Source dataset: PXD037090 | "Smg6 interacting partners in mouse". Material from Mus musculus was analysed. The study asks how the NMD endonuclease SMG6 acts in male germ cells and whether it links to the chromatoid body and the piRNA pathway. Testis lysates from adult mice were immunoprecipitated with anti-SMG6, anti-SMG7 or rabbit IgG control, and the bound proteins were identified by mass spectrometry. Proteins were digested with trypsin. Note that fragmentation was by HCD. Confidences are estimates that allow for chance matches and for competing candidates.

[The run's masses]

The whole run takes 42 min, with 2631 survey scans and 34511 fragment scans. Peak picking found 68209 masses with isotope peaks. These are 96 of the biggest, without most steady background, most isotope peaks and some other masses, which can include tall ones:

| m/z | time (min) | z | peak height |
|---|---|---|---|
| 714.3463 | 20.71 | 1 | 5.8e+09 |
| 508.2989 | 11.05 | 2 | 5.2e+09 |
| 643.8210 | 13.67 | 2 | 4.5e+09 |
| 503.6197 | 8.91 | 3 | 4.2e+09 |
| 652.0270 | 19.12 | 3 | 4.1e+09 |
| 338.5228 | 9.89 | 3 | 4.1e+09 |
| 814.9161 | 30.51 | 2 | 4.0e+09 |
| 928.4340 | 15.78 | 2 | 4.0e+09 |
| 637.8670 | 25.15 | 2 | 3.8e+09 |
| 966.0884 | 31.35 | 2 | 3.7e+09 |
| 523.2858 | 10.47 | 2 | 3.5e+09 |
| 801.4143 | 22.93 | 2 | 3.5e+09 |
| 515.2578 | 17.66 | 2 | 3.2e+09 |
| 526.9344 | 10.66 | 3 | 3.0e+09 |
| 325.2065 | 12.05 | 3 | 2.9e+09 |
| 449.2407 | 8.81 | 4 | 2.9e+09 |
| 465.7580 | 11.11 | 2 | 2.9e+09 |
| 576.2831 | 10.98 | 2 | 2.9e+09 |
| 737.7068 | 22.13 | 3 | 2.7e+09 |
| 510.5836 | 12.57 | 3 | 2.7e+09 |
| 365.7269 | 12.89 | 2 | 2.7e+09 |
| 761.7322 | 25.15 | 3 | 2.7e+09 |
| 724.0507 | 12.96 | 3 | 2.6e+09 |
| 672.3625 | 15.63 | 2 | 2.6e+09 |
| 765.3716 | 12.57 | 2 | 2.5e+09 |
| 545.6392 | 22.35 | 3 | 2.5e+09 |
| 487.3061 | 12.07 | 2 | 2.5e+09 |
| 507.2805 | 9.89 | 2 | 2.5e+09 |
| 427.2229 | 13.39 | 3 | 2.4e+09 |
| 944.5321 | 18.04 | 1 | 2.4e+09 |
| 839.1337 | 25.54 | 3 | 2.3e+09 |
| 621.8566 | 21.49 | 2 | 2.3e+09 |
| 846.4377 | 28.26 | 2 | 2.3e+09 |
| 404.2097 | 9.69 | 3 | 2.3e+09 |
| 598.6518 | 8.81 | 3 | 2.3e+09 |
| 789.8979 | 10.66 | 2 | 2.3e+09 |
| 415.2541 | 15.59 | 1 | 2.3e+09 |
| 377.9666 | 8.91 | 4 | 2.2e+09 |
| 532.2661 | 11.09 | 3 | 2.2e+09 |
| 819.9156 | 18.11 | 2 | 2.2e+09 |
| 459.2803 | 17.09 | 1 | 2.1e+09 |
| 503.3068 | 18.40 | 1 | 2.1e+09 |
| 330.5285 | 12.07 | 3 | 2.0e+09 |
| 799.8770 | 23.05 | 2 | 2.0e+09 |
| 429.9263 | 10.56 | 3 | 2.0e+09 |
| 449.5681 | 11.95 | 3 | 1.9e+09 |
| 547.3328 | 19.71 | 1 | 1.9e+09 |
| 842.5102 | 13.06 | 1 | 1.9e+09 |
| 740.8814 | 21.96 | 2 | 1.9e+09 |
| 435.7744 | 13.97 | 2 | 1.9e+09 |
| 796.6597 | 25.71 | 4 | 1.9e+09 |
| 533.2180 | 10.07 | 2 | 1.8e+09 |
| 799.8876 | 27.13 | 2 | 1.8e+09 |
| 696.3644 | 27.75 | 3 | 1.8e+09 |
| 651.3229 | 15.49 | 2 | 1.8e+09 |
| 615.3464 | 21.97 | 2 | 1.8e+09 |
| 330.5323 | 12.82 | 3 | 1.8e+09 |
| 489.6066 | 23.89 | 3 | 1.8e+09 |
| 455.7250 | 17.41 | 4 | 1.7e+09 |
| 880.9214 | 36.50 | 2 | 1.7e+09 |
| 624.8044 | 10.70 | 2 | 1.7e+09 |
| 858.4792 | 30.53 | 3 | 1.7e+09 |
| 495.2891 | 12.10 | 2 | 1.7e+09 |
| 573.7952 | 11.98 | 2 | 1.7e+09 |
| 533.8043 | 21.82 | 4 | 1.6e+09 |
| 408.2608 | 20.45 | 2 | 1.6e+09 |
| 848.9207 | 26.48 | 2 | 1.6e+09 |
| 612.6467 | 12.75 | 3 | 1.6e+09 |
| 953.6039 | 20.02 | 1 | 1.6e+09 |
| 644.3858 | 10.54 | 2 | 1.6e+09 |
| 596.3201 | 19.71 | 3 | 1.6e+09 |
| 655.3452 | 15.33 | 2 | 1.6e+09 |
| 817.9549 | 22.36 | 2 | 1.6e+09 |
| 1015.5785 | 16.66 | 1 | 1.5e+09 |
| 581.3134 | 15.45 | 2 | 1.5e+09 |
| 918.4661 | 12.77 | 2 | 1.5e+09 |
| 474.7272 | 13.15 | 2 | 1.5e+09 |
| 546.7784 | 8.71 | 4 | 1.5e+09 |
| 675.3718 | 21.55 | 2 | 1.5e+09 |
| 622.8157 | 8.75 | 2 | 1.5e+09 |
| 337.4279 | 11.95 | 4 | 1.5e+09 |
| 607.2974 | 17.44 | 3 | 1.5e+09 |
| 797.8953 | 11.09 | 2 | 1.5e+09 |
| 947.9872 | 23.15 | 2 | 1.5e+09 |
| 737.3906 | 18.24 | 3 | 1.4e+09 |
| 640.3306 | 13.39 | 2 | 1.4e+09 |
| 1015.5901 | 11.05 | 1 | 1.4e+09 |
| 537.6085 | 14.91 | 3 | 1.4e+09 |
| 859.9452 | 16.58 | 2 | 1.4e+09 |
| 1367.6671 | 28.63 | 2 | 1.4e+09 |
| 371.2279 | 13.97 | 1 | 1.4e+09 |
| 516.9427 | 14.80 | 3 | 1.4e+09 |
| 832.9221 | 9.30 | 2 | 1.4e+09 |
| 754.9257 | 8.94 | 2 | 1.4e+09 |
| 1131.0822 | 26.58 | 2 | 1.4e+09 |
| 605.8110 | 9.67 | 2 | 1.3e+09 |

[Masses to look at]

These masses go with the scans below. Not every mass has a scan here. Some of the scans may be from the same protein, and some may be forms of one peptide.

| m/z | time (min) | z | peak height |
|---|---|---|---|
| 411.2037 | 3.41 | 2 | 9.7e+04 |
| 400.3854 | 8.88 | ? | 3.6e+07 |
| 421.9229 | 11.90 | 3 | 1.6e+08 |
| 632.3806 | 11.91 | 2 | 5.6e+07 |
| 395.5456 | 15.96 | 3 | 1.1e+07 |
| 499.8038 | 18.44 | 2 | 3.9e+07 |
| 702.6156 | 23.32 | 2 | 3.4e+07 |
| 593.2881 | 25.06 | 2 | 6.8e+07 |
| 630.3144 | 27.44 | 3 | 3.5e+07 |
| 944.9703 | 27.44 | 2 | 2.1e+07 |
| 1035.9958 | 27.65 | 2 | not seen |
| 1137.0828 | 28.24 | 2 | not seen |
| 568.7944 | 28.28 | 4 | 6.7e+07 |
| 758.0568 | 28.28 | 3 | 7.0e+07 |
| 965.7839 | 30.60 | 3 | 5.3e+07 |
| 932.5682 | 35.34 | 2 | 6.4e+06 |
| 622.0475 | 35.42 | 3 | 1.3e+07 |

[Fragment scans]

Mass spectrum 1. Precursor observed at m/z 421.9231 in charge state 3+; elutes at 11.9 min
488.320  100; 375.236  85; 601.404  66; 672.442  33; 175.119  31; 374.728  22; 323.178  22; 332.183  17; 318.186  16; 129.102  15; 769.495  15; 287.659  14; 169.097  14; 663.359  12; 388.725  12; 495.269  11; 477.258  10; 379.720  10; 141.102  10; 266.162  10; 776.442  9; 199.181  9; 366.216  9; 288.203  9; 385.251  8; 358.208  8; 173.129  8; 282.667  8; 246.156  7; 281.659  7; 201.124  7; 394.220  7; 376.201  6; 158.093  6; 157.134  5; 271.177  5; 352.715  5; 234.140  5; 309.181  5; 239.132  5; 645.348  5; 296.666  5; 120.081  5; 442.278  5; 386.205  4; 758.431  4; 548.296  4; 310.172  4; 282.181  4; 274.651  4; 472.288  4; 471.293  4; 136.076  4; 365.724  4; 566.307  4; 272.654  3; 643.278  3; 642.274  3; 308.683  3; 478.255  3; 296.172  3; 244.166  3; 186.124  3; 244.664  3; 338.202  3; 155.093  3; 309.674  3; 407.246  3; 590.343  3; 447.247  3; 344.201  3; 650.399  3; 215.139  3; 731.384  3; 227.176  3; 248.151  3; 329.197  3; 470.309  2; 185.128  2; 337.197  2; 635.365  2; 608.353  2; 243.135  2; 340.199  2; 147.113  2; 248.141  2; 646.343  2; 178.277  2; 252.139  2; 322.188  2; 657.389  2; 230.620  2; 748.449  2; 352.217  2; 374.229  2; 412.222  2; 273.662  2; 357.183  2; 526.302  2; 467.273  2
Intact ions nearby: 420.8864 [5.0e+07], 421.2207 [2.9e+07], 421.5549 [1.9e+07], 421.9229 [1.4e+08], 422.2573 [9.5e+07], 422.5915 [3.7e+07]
Candidates, best first:
1. HKQTPALISLR, 99%
Source protein: Aldo-keto reductase family 1, member C-like (Akr1cl, Q3UXL1)
Fragment annotation:
175.119,y1
288.203,y2
375.236,y3
488.320,y4
244.664,y4++
601.404,y5
672.442,y6
769.495,y7
385.251,y7++
266.162,b2
394.220,b3
495.269,b4
248.141,b4++
296.666,b5++
663.359,b6
332.183,b6++
776.442,b7
388.725,b7++
158.093,y1-NH3
271.177,y2-NH3
358.208,y3-NH3
470.309,y4-H2O
471.293,y4-NH3
248.151,b2-H2O
477.258,b4-H2O
239.132,b4-H2O++
287.659,b5-H2O++
645.348,b6-H2O
323.178,b6-H2O++
758.431,b7-H2O
379.720,b7-H2O++
467.273,a4
635.365,a6
748.449,a7
141.102,int PA-CO
157.134,int AL-CO
169.097,int PA
173.129,int IS-CO
185.128,int AL
199.181,int LI-CO
201.124,int IS
227.176,int LI
282.181,int PAL

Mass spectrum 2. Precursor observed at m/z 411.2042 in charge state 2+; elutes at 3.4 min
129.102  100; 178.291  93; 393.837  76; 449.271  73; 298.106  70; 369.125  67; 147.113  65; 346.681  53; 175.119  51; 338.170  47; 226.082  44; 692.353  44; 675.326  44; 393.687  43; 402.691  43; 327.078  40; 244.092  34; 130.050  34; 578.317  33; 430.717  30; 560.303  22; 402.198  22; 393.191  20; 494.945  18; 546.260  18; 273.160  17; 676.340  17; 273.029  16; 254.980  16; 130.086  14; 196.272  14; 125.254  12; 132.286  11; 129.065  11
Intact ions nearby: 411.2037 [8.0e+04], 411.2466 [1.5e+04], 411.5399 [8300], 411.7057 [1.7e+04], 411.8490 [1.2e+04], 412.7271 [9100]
Candidates, best first:
1. (ac)-SNESSKK, 98%
Source protein: ADP/ATP translocase 4 (Slc25a31, Q3V132)
Fragment annotation:
147.113,y1
449.271,y4
578.317,y5
692.353,y6
346.681,y6++
130.050,b1
244.092,b2
129.102,y1-H2O
130.086,y1-NH3
560.303,y5-H2O
675.326,y6-NH3
338.170,y6-NH3++
226.082,b2-H2O
402.198,precursor-H2O++
402.691,precursor-NH3++

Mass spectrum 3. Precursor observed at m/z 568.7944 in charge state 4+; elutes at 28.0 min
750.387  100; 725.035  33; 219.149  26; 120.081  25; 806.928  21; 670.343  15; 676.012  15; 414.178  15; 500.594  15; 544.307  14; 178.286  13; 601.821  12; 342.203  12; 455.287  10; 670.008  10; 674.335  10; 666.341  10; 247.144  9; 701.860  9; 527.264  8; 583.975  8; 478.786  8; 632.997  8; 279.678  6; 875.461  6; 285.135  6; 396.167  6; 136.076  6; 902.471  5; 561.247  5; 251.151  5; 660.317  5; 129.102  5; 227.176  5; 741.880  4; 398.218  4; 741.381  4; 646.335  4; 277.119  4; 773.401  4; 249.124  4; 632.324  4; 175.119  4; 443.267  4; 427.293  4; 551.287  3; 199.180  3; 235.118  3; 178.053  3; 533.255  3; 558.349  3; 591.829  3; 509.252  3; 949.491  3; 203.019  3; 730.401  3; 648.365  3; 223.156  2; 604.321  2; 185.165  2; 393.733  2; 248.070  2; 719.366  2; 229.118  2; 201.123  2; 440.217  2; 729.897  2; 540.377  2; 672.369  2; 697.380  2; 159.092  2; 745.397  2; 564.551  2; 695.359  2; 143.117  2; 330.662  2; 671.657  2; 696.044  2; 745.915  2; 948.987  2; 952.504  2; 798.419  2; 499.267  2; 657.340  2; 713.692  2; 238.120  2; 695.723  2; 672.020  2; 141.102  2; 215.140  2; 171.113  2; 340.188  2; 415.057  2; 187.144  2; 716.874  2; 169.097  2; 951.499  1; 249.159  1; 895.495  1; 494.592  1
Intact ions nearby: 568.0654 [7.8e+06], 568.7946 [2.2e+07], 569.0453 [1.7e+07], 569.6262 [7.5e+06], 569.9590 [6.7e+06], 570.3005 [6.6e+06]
Candidates, best first:
1. VFEFHLPAEDMAVIDRLNR, 99%
Source protein: Aldo-keto reductase family 1, member C-like (Akr1cl, Q3UXL1)
Fragment annotation:
175.119,y1
558.349,y4
279.678,y4++
393.733,y6++
443.267,y7++
478.786,y8++
544.307,y9++
601.821,y10++
666.341,y11++
701.860,y12++
750.387,y13++
500.594,y13+++
806.928,y14++
875.461,y15++
583.975,y15+++
948.987,y16++
632.997,y16+++
676.012,y17+++
725.035,y18+++
247.144,b2
660.317,b5
330.662,b5++
773.401,b6
657.340,y11-H2O++
741.381,y13-H2O++
741.880,y13-NH3++
798.419,y14-NH3++
219.149,a2
632.324,a5
141.102,int PA-CO
143.117,int AV-CO
169.097,int PA
171.113,int AV
201.123,int ID-CO
223.156,int HL-CO
229.118,int ID
249.124,int FE-CO
251.151,int HL
277.119,int FE
285.135,int FH
396.167,int EFH-H2O
398.218,int FHL
414.178,int EFH
527.264,int EFHL
561.247,int FEFH
120.081,imm(F)
949.491,y16++ isotope

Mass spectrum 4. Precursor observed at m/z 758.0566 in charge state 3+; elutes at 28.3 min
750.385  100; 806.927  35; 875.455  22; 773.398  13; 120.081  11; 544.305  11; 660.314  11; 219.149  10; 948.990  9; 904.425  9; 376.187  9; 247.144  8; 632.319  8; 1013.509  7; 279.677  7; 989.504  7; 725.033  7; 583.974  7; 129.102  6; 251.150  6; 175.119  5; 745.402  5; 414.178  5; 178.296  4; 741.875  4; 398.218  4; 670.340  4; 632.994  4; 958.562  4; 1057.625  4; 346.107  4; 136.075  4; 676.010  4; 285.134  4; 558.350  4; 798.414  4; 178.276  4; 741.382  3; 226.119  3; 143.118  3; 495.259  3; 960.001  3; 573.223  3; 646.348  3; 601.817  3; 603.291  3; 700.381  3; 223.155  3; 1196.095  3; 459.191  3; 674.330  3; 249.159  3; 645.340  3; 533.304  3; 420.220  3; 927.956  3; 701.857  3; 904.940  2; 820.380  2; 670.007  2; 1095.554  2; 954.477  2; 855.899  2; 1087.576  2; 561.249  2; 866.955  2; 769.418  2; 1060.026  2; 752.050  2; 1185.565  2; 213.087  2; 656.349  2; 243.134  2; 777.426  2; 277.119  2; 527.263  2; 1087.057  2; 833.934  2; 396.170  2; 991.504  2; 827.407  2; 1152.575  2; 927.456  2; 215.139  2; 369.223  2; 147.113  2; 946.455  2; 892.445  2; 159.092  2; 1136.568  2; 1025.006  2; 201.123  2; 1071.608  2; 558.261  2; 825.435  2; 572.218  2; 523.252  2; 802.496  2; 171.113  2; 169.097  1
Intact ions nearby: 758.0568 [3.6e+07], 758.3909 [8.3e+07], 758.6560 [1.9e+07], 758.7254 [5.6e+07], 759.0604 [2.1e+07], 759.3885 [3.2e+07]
The same neutral mass as scan 3, in a different charge state and at about the same time. Recurring here: that scan's y12++, y13++, y14++, y15++, y16++, y16+++, y17+++ and y18+++.
Candidates, best first:
1. VFEFHLPAEDMAVIDRLNR, 99%
Source protein: Aldo-keto reductase family 1, member C-like (Akr1cl, Q3UXL1)
Fragment annotation:
175.119,y1
558.350,y4
279.677,y4++
544.305,y9++
601.817,y10++
701.857,y12++
750.385,y13++
806.927,y14++
875.455,y15++
948.990,y16++
632.994,y16+++
1013.509,y17++
676.010,y17+++
1087.057,y18++
725.033,y18+++
247.144,b2
376.187,b3
523.252,b4
660.314,b5
773.398,b6
1185.565,b10
656.349,y5-NH3
741.382,y13-H2O++
741.875,y13-NH3++
798.414,y14-NH3++
927.456,b16-NH3++
219.149,a2
495.259,a4
632.319,a5
745.402,a6
752.050,precursor-H2O+++
143.118,int AV-CO
169.097,int PA
171.113,int AV
223.155,int HL-CO
251.150,int HL
277.119,int FE
285.134,int FH
398.218,int FHL
414.178,int EFH
527.263,int EFHL
561.249,int FEFH
120.081,imm(F)
927.956,b16-NH3++ isotope

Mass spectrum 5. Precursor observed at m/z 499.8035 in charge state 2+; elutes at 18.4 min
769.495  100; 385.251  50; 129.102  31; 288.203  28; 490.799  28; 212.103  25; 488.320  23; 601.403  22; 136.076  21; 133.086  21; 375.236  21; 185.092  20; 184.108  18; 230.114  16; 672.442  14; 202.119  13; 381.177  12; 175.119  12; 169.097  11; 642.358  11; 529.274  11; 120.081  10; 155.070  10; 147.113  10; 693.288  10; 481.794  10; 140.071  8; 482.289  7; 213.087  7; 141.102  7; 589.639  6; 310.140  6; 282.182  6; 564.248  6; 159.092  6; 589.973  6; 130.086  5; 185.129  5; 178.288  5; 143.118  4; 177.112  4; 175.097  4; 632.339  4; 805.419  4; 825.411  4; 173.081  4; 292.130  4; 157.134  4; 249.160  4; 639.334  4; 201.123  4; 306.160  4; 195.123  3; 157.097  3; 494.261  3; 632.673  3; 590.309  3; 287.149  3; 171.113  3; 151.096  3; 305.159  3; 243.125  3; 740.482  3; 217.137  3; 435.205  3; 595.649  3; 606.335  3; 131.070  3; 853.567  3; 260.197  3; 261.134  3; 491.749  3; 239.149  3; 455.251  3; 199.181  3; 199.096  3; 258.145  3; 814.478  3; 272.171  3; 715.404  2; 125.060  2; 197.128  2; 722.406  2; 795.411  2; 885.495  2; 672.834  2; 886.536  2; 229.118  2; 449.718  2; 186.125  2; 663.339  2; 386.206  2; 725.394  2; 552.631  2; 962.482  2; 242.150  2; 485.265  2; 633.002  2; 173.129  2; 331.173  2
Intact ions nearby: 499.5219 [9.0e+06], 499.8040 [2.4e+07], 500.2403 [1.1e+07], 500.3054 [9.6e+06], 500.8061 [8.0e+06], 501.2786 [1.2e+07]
Against scan 1, this peptide measures about 265.16 Da lighter. Shared peaks include that scan's y1, y2, y3, y4, y5, y6, y7 and y7++. Moved by the same mass: that scan's b4 to 230.114 (b2 here).
Candidates, best first:
1. QTPALISLR, 99%
Source protein: Aldo-keto reductase family 1, member C-like (Akr1cl, Q3UXL1)
Fragment annotation:
175.119,y1
288.203,y2
375.236,y3
488.320,y4
601.403,y5
672.442,y6
769.495,y7
385.251,y7++
230.114,b2
212.103,b2-H2O
213.087,b2-NH3
310.140,b3-NH3
381.177,b4-NH3
494.261,b5-NH3
202.119,a2
490.799,precursor-H2O++
141.102,int PA-CO
157.134,int AL-CO
169.097,int PA
173.129,int IS-CO
185.129,int AL
201.123,int IS
282.182,int PAL

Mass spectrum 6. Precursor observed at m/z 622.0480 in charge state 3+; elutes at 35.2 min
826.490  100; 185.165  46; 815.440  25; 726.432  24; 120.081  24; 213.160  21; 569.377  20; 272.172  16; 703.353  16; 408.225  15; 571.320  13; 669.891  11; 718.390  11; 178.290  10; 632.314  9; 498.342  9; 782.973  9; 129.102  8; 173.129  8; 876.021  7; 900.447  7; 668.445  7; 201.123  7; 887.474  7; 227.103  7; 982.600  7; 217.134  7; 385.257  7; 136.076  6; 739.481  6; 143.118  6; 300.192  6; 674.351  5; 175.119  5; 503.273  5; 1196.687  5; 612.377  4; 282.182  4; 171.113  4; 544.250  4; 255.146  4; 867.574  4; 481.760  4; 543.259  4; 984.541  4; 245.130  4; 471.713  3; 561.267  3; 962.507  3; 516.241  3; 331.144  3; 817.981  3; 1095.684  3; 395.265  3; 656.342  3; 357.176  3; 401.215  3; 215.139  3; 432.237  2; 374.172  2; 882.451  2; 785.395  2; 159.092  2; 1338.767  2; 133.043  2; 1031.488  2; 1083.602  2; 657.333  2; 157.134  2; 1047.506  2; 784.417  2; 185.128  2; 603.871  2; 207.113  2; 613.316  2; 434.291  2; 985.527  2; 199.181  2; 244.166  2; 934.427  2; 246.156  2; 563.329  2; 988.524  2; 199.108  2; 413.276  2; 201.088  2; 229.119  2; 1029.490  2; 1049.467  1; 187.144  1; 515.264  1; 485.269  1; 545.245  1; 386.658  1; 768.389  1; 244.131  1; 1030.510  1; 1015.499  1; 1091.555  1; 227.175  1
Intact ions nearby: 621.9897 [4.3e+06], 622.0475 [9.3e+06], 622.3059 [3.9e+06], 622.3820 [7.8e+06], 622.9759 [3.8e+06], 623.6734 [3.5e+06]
Candidates, best first:
1. LVSIIDQIDKAVAIIPR, 99%
Source protein: Radial spoke head protein 9 homolog (Rsph9, Q9D9V4)
Fragment annotation:
175.119,y1
272.172,y2
385.257,y3
498.342,y4
569.377,y5
668.445,y6
739.481,y7
867.574,y8
434.291,y8++
982.600,y9
1095.684,y10
612.377,y11++
1338.767,y12
669.891,y12++
726.432,y13++
782.973,y14++
826.490,y15++
876.021,y16++
213.160,b2
300.192,b3
413.276,b4
563.329,b10++
1196.687,b11
255.146,y2-NH3
603.871,y11-NH3++
817.981,y15-NH3++
282.182,b3-H2O
395.265,b4-H2O
185.165,a2
143.118,int AV-CO
157.134,int AI-CO
171.113,int AV
173.129,int SI-CO
185.128,int AI
199.181,int II-CO
201.123,int SI
227.175,int II
229.119,int ID
244.131,int DK
357.176,int IDQ
485.269,int QIDK
Probable co-eluting peptide: QGFIDLPEFPFGLEPR [z=3] - y3 401.215, b5 561.267, y5 571.320, b6 674.351, y6 718.390, y7 815.440, b8 900.447, y8 962.507, y9 1091.555

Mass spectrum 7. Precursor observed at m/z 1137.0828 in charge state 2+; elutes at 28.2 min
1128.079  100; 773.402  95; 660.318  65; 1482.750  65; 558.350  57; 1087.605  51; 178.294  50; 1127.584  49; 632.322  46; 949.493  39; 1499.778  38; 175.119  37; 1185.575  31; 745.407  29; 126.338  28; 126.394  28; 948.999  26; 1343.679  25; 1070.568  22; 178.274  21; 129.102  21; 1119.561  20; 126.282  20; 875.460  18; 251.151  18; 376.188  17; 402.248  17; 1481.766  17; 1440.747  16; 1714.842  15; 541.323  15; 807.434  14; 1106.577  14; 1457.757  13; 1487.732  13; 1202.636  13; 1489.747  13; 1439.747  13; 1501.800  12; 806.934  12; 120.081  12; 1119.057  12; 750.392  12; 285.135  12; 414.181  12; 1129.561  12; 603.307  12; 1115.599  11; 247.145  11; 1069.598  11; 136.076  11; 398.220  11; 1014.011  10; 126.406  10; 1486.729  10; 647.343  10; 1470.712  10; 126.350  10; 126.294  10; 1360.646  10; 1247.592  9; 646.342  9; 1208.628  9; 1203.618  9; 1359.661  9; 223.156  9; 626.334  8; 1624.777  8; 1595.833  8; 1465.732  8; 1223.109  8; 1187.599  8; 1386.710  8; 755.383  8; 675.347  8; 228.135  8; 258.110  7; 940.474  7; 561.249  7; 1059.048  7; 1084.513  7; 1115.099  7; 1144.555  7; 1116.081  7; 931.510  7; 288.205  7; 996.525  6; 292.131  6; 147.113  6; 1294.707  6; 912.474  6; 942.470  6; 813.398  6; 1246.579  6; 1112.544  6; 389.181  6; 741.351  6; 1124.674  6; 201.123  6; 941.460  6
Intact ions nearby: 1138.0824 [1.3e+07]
Candidates, best first:
1. VFEFHLPAEDMAVIDRLNR with an M+1 precursor, 99%
Source protein: Aldo-keto reductase family 1, member C-like (Akr1cl, Q3UXL1)
Fragment annotation:
175.119,y1
402.248,y3
558.350,y4
1087.605,y9
1202.636,y10
1499.778,y13
750.392,y13++
806.934,y14++
875.460,y15++
948.999,y16++
247.145,b2
376.188,b3
660.318,b5
773.402,b6
1185.575,b10
1486.729,b13
1714.842,b15
541.323,y4-NH3
1069.598,y9-H2O
1070.568,y9-NH3
1481.766,y13-H2O
1482.750,y13-NH3
1595.833,y14-NH3
940.474,y16-NH3++
755.383,b6-H2O
632.322,a5
745.407,a6
1127.584,precursor-H2O++
1128.079,precursor-NH3++
223.156,int HL-CO
228.135,int LN
251.151,int HL
285.135,int FH
398.220,int FHL
414.181,int EFH
561.249,int FEFH
120.081,imm(F)
807.434,y14++ isotope
949.493,y16++ isotope
1487.732,b13 isotope

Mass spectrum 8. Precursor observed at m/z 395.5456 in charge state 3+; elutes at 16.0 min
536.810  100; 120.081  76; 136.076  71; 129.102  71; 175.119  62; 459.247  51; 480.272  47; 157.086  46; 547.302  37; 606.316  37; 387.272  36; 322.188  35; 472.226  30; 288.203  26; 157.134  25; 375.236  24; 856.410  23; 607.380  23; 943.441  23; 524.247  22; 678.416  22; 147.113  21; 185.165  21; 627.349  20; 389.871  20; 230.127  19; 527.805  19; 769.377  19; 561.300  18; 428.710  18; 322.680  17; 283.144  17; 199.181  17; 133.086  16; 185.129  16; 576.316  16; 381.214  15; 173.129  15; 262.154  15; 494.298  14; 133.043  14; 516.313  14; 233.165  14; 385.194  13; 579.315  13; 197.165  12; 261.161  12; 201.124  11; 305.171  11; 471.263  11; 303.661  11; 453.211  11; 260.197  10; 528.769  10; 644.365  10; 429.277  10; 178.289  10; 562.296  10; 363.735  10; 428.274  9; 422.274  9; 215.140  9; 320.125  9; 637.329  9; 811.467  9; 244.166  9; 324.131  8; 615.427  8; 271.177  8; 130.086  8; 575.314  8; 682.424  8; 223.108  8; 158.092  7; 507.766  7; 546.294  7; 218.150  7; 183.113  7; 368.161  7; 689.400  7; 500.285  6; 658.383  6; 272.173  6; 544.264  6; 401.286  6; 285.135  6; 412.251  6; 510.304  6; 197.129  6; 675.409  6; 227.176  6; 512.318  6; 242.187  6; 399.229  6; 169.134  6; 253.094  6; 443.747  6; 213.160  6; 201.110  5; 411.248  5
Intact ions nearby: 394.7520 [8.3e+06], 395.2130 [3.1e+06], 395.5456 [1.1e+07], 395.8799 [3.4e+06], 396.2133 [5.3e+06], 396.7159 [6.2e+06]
Candidates, best first:
1. KLSSYFHFR, 99%
Source protein: Radial spoke head protein 9 homolog (Rsph9, Q9D9V4)
Fragment annotation:
175.119,y1
322.188,y2
459.247,y3
230.127,y3++
606.316,y4
303.661,y4++
769.377,y5
385.194,y5++
856.410,y6
428.710,y6++
943.441,y7
472.226,y7++
528.769,y8++
242.187,b2
579.315,b5
158.092,y1-NH3
399.229,b4-NH3
561.300,b5-H2O
389.871,precursor-NH3+++
120.081,imm(F)
136.076,imm(Y)
Probable co-eluting peptide: LAILYAK [z=2] - y1 147.113, b2 185.129, y2 218.150, y3 381.214, y4 494.298, y5 607.380, y6 678.416

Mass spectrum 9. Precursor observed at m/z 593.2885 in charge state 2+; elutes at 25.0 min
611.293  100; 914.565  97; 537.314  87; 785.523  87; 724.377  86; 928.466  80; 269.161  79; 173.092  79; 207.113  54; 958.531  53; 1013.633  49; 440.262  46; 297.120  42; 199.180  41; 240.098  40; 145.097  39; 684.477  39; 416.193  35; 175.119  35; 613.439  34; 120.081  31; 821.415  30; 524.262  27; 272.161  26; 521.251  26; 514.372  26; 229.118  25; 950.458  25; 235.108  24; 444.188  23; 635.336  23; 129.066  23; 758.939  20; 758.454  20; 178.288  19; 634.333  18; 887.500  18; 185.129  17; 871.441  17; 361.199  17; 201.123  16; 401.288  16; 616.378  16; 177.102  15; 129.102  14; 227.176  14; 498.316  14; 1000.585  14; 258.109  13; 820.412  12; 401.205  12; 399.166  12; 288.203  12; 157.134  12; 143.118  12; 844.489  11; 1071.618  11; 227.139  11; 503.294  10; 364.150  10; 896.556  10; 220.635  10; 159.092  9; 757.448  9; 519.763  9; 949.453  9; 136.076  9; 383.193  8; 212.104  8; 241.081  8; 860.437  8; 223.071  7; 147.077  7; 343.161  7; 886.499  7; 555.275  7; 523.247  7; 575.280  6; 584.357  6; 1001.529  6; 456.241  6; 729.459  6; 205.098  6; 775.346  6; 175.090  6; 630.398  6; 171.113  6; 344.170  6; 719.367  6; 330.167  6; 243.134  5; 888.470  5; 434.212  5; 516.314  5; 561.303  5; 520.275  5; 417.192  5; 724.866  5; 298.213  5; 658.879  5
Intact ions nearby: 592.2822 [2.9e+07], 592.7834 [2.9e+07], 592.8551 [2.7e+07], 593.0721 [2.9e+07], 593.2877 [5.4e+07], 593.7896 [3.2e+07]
Candidates, best first:
1. EQGFLSYWR, 99%
Source protein: ADP/ATP translocase 4 (Slc25a31, Q3V132)
Fragment annotation:
175.119,y1
361.199,y2
524.262,y3
611.293,y4
724.377,y5
871.441,y6
928.466,y7
258.109,b2
575.280,b5
344.170,y2-NH3
519.763,y8-H2O++
240.098,b2-H2O
241.081,b2-NH3
297.120,b3-H2O
444.188,b4-H2O
120.081,imm(F)
136.076,imm(Y)
159.092,imm(W)
Probable co-eluting peptide: TAVETAVLLLR [z=2] - b2 173.092, b3 272.161, y2 288.203, b4 401.205, y3 401.288, y4 514.372, y5 613.439, y6 684.477, y7 785.523, y8 914.565, y9 1013.633

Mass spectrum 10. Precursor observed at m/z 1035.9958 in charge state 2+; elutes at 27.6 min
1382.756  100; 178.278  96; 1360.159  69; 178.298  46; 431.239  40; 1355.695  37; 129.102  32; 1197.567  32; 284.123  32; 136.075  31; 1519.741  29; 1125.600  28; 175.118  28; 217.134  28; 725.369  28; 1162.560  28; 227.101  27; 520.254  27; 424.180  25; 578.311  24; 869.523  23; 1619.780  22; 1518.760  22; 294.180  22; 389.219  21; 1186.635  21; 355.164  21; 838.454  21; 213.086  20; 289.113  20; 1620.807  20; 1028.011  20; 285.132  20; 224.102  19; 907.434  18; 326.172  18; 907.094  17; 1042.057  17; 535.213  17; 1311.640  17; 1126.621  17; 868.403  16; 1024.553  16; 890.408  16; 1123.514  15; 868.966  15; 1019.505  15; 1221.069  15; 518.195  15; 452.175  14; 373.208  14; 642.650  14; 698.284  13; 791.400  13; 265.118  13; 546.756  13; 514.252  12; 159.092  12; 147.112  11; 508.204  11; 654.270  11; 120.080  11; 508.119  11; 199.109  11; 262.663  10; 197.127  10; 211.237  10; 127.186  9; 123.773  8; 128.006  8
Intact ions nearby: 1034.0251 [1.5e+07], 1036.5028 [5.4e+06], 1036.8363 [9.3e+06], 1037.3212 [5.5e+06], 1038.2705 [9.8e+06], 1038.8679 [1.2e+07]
Candidates, best first:
1. SSGGYTYTETSVLFFHFK, 99%
Source protein: L-lactate dehydrogenase (Ldha, A0A1B0GSX0)
Fragment annotation:
147.112,y1
294.180,y2
431.239,y3
578.311,y4
725.369,y5
838.454,y6
1024.553,y8
1125.600,y9
1355.695,y11
1518.760,y12
1619.780,y13
289.113,b4
452.175,b5
129.102,y1-H2O
535.213,b6-H2O
698.284,b7-H2O
424.180,a5
120.080,imm(F)
136.075,imm(Y)

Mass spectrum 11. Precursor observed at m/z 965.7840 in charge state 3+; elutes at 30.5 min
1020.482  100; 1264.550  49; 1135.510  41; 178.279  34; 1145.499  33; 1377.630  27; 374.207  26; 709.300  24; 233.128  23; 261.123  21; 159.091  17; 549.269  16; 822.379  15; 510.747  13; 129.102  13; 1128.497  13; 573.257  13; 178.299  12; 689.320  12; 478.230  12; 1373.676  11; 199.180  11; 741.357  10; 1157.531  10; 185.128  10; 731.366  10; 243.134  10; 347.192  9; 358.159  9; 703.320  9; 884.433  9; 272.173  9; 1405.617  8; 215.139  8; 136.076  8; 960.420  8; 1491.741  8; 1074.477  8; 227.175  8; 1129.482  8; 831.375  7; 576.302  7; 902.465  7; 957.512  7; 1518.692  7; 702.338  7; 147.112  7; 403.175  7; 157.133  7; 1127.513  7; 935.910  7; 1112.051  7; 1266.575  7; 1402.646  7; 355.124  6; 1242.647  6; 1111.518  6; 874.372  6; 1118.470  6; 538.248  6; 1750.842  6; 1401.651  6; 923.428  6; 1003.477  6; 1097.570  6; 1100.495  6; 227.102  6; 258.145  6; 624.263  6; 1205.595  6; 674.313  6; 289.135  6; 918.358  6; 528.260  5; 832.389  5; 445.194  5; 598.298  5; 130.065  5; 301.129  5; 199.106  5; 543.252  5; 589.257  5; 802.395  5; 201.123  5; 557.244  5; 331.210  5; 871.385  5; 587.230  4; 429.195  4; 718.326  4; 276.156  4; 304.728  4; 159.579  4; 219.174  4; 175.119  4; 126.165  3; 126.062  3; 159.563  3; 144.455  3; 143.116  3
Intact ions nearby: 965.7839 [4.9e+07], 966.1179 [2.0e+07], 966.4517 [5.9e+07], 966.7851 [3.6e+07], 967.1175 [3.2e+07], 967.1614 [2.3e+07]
Candidates, best first:
1. C(cam)KNWIEENAPYLLEDPTLC(cam)AMAEK, 99%
Source protein: Aldo-keto reductase family 1, member C-like (Akr1cl, Q3UXL1)
Fragment annotation:
147.112,y1
276.156,y2
347.192,y3
478.230,y4
549.269,y5
709.300,y6
822.379,y7
923.428,y8
1020.482,y9
510.747,y9++
1135.510,y10
1264.550,y11
1377.630,y12
689.320,y12++
1750.842,y15
289.135,b2
403.175,b3
589.257,b4
702.338,b5
831.375,b6
960.420,b7
1074.477,b8
1145.499,b9
573.257,b9++
1405.617,b11
703.320,b11++
1518.692,b12
129.102,y1-H2O
258.145,y2-H2O
1003.477,y9-NH3
1118.470,y10-NH3
624.263,y11-NH3++
1127.513,b9-H2O
1128.497,b9-NH3
1266.575,b21-NH3++
199.106,int PT
199.180,int LL-CO
215.139,int TL
227.175,int LL
233.128,int PY-CO
243.134,int IE
261.123,int PY
301.129,int NW
358.159,int LED
374.207,int PYL
543.252,int NWIE
136.076,imm(Y)
159.091,imm(W)

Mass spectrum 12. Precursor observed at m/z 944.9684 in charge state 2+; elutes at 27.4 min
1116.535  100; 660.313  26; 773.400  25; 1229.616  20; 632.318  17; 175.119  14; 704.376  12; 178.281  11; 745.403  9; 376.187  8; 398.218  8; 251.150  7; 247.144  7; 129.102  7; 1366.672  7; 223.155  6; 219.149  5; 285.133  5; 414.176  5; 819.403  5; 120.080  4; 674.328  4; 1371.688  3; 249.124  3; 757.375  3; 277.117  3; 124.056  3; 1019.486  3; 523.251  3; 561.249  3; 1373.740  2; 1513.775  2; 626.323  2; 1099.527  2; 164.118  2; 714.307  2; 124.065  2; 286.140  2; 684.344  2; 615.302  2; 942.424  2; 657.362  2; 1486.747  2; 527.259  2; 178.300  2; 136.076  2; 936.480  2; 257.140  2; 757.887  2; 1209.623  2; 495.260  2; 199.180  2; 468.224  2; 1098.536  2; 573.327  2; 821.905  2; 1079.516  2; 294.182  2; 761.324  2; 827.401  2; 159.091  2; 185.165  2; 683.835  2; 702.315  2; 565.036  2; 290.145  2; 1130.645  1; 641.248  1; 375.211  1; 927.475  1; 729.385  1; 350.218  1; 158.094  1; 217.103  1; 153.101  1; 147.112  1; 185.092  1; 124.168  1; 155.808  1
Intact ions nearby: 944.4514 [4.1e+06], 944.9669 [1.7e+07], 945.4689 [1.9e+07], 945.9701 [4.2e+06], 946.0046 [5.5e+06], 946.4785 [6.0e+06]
Compared with scan 4, this peptide measures about 383.23 Da lighter. The peaks in common include that scan's b2, b3, b4, b5, b6 and y1. Shifted by that mass, divided by the ion's charge: that scan's y14++ to 615.302 (y11++ here), y15++ to 683.835 (y12++ here), y16++ to 757.375 (y13++ here), y17++ to 821.905 (y14++ here).
Candidates, best first:
1. VFEFHLPAEDMAVIDR, 99%
Source protein: Aldo-keto reductase family 1, member C-like (Akr1cl, Q3UXL1)
Fragment annotation:
175.119,y1
290.145,y2
573.327,y5
704.376,y6
819.403,y7
1019.486,y9
1116.535,y10
1229.616,y11
615.302,y11++
1366.672,y12
683.835,y12++
757.375,y13++
821.905,y14++
247.144,b2
376.187,b3
523.251,b4
660.313,b5
773.400,b6
158.094,y1-NH3
1098.536,y10-H2O
1099.527,y10-NH3
219.149,a2
495.260,a4
632.318,a5
745.403,a6
223.155,int HL-CO
249.124,int FE-CO
251.150,int HL
257.140,int FH-CO
277.117,int FE
285.133,int FH
398.218,int FHL
414.176,int EFH
527.259,int EFHL
561.249,int FEFH
120.080,imm(F)

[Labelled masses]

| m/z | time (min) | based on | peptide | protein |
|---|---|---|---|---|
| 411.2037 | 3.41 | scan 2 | (ac)-SNESSKK | Slc25a31 |
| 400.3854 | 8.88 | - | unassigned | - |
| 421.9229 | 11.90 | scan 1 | HKQTPALISLR | Akr1cl |
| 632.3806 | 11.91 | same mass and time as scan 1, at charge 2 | HKQTPALISLR | Akr1cl |
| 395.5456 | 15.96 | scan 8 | KLSSYFHFR | Rsph9 |
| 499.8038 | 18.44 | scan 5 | QTPALISLR | Akr1cl |
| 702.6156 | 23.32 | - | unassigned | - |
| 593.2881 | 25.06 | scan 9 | EQGFLSYWR | Slc25a31 |
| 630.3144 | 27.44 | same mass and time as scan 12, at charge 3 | VFEFHLPAEDMAVIDR | Akr1cl |
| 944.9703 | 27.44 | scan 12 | VFEFHLPAEDMAVIDR | Akr1cl |
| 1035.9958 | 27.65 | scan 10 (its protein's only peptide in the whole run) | SSGGYTYTETSVLFFHFK | Ldha (rests on one peptide) |
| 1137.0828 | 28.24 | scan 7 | VFEFHLPAEDMAVIDRLNR with an M+1 precursor | Akr1cl |
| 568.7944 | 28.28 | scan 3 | VFEFHLPAEDMAVIDRLNR | Akr1cl |
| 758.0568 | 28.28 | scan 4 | VFEFHLPAEDMAVIDRLNR | Akr1cl |
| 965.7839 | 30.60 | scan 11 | C(cam)KNWIEENAPYLLEDPTLC(cam)AMAEK | Akr1cl |
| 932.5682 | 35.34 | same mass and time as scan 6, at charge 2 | LVSIIDQIDKAVAIIPR | Rsph9 |
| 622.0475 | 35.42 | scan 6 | LVSIIDQIDKAVAIIPR | Rsph9 |

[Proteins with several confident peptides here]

- Scans 1, 3, 4, 5, 7, 11 and 12: 5 peptides of Aldo-keto reductase family 1, member C-like (Akr1cl, Q3UXL1). These scans cover residues 223-257 and 282-300 of its 322 residues.
- Scans 2 and 9: 2 peptides of ADP/ATP translocase 4 (Slc25a31, Q3V132). These scans cover residues 2-8 and 77-85 of its 320 residues.
- Scans 6 and 8: 2 peptides of Radial spoke head protein 9 homolog (Rsph9, Q9D9V4). These scans cover residues 140-156 and 183-191 of its 276 residues.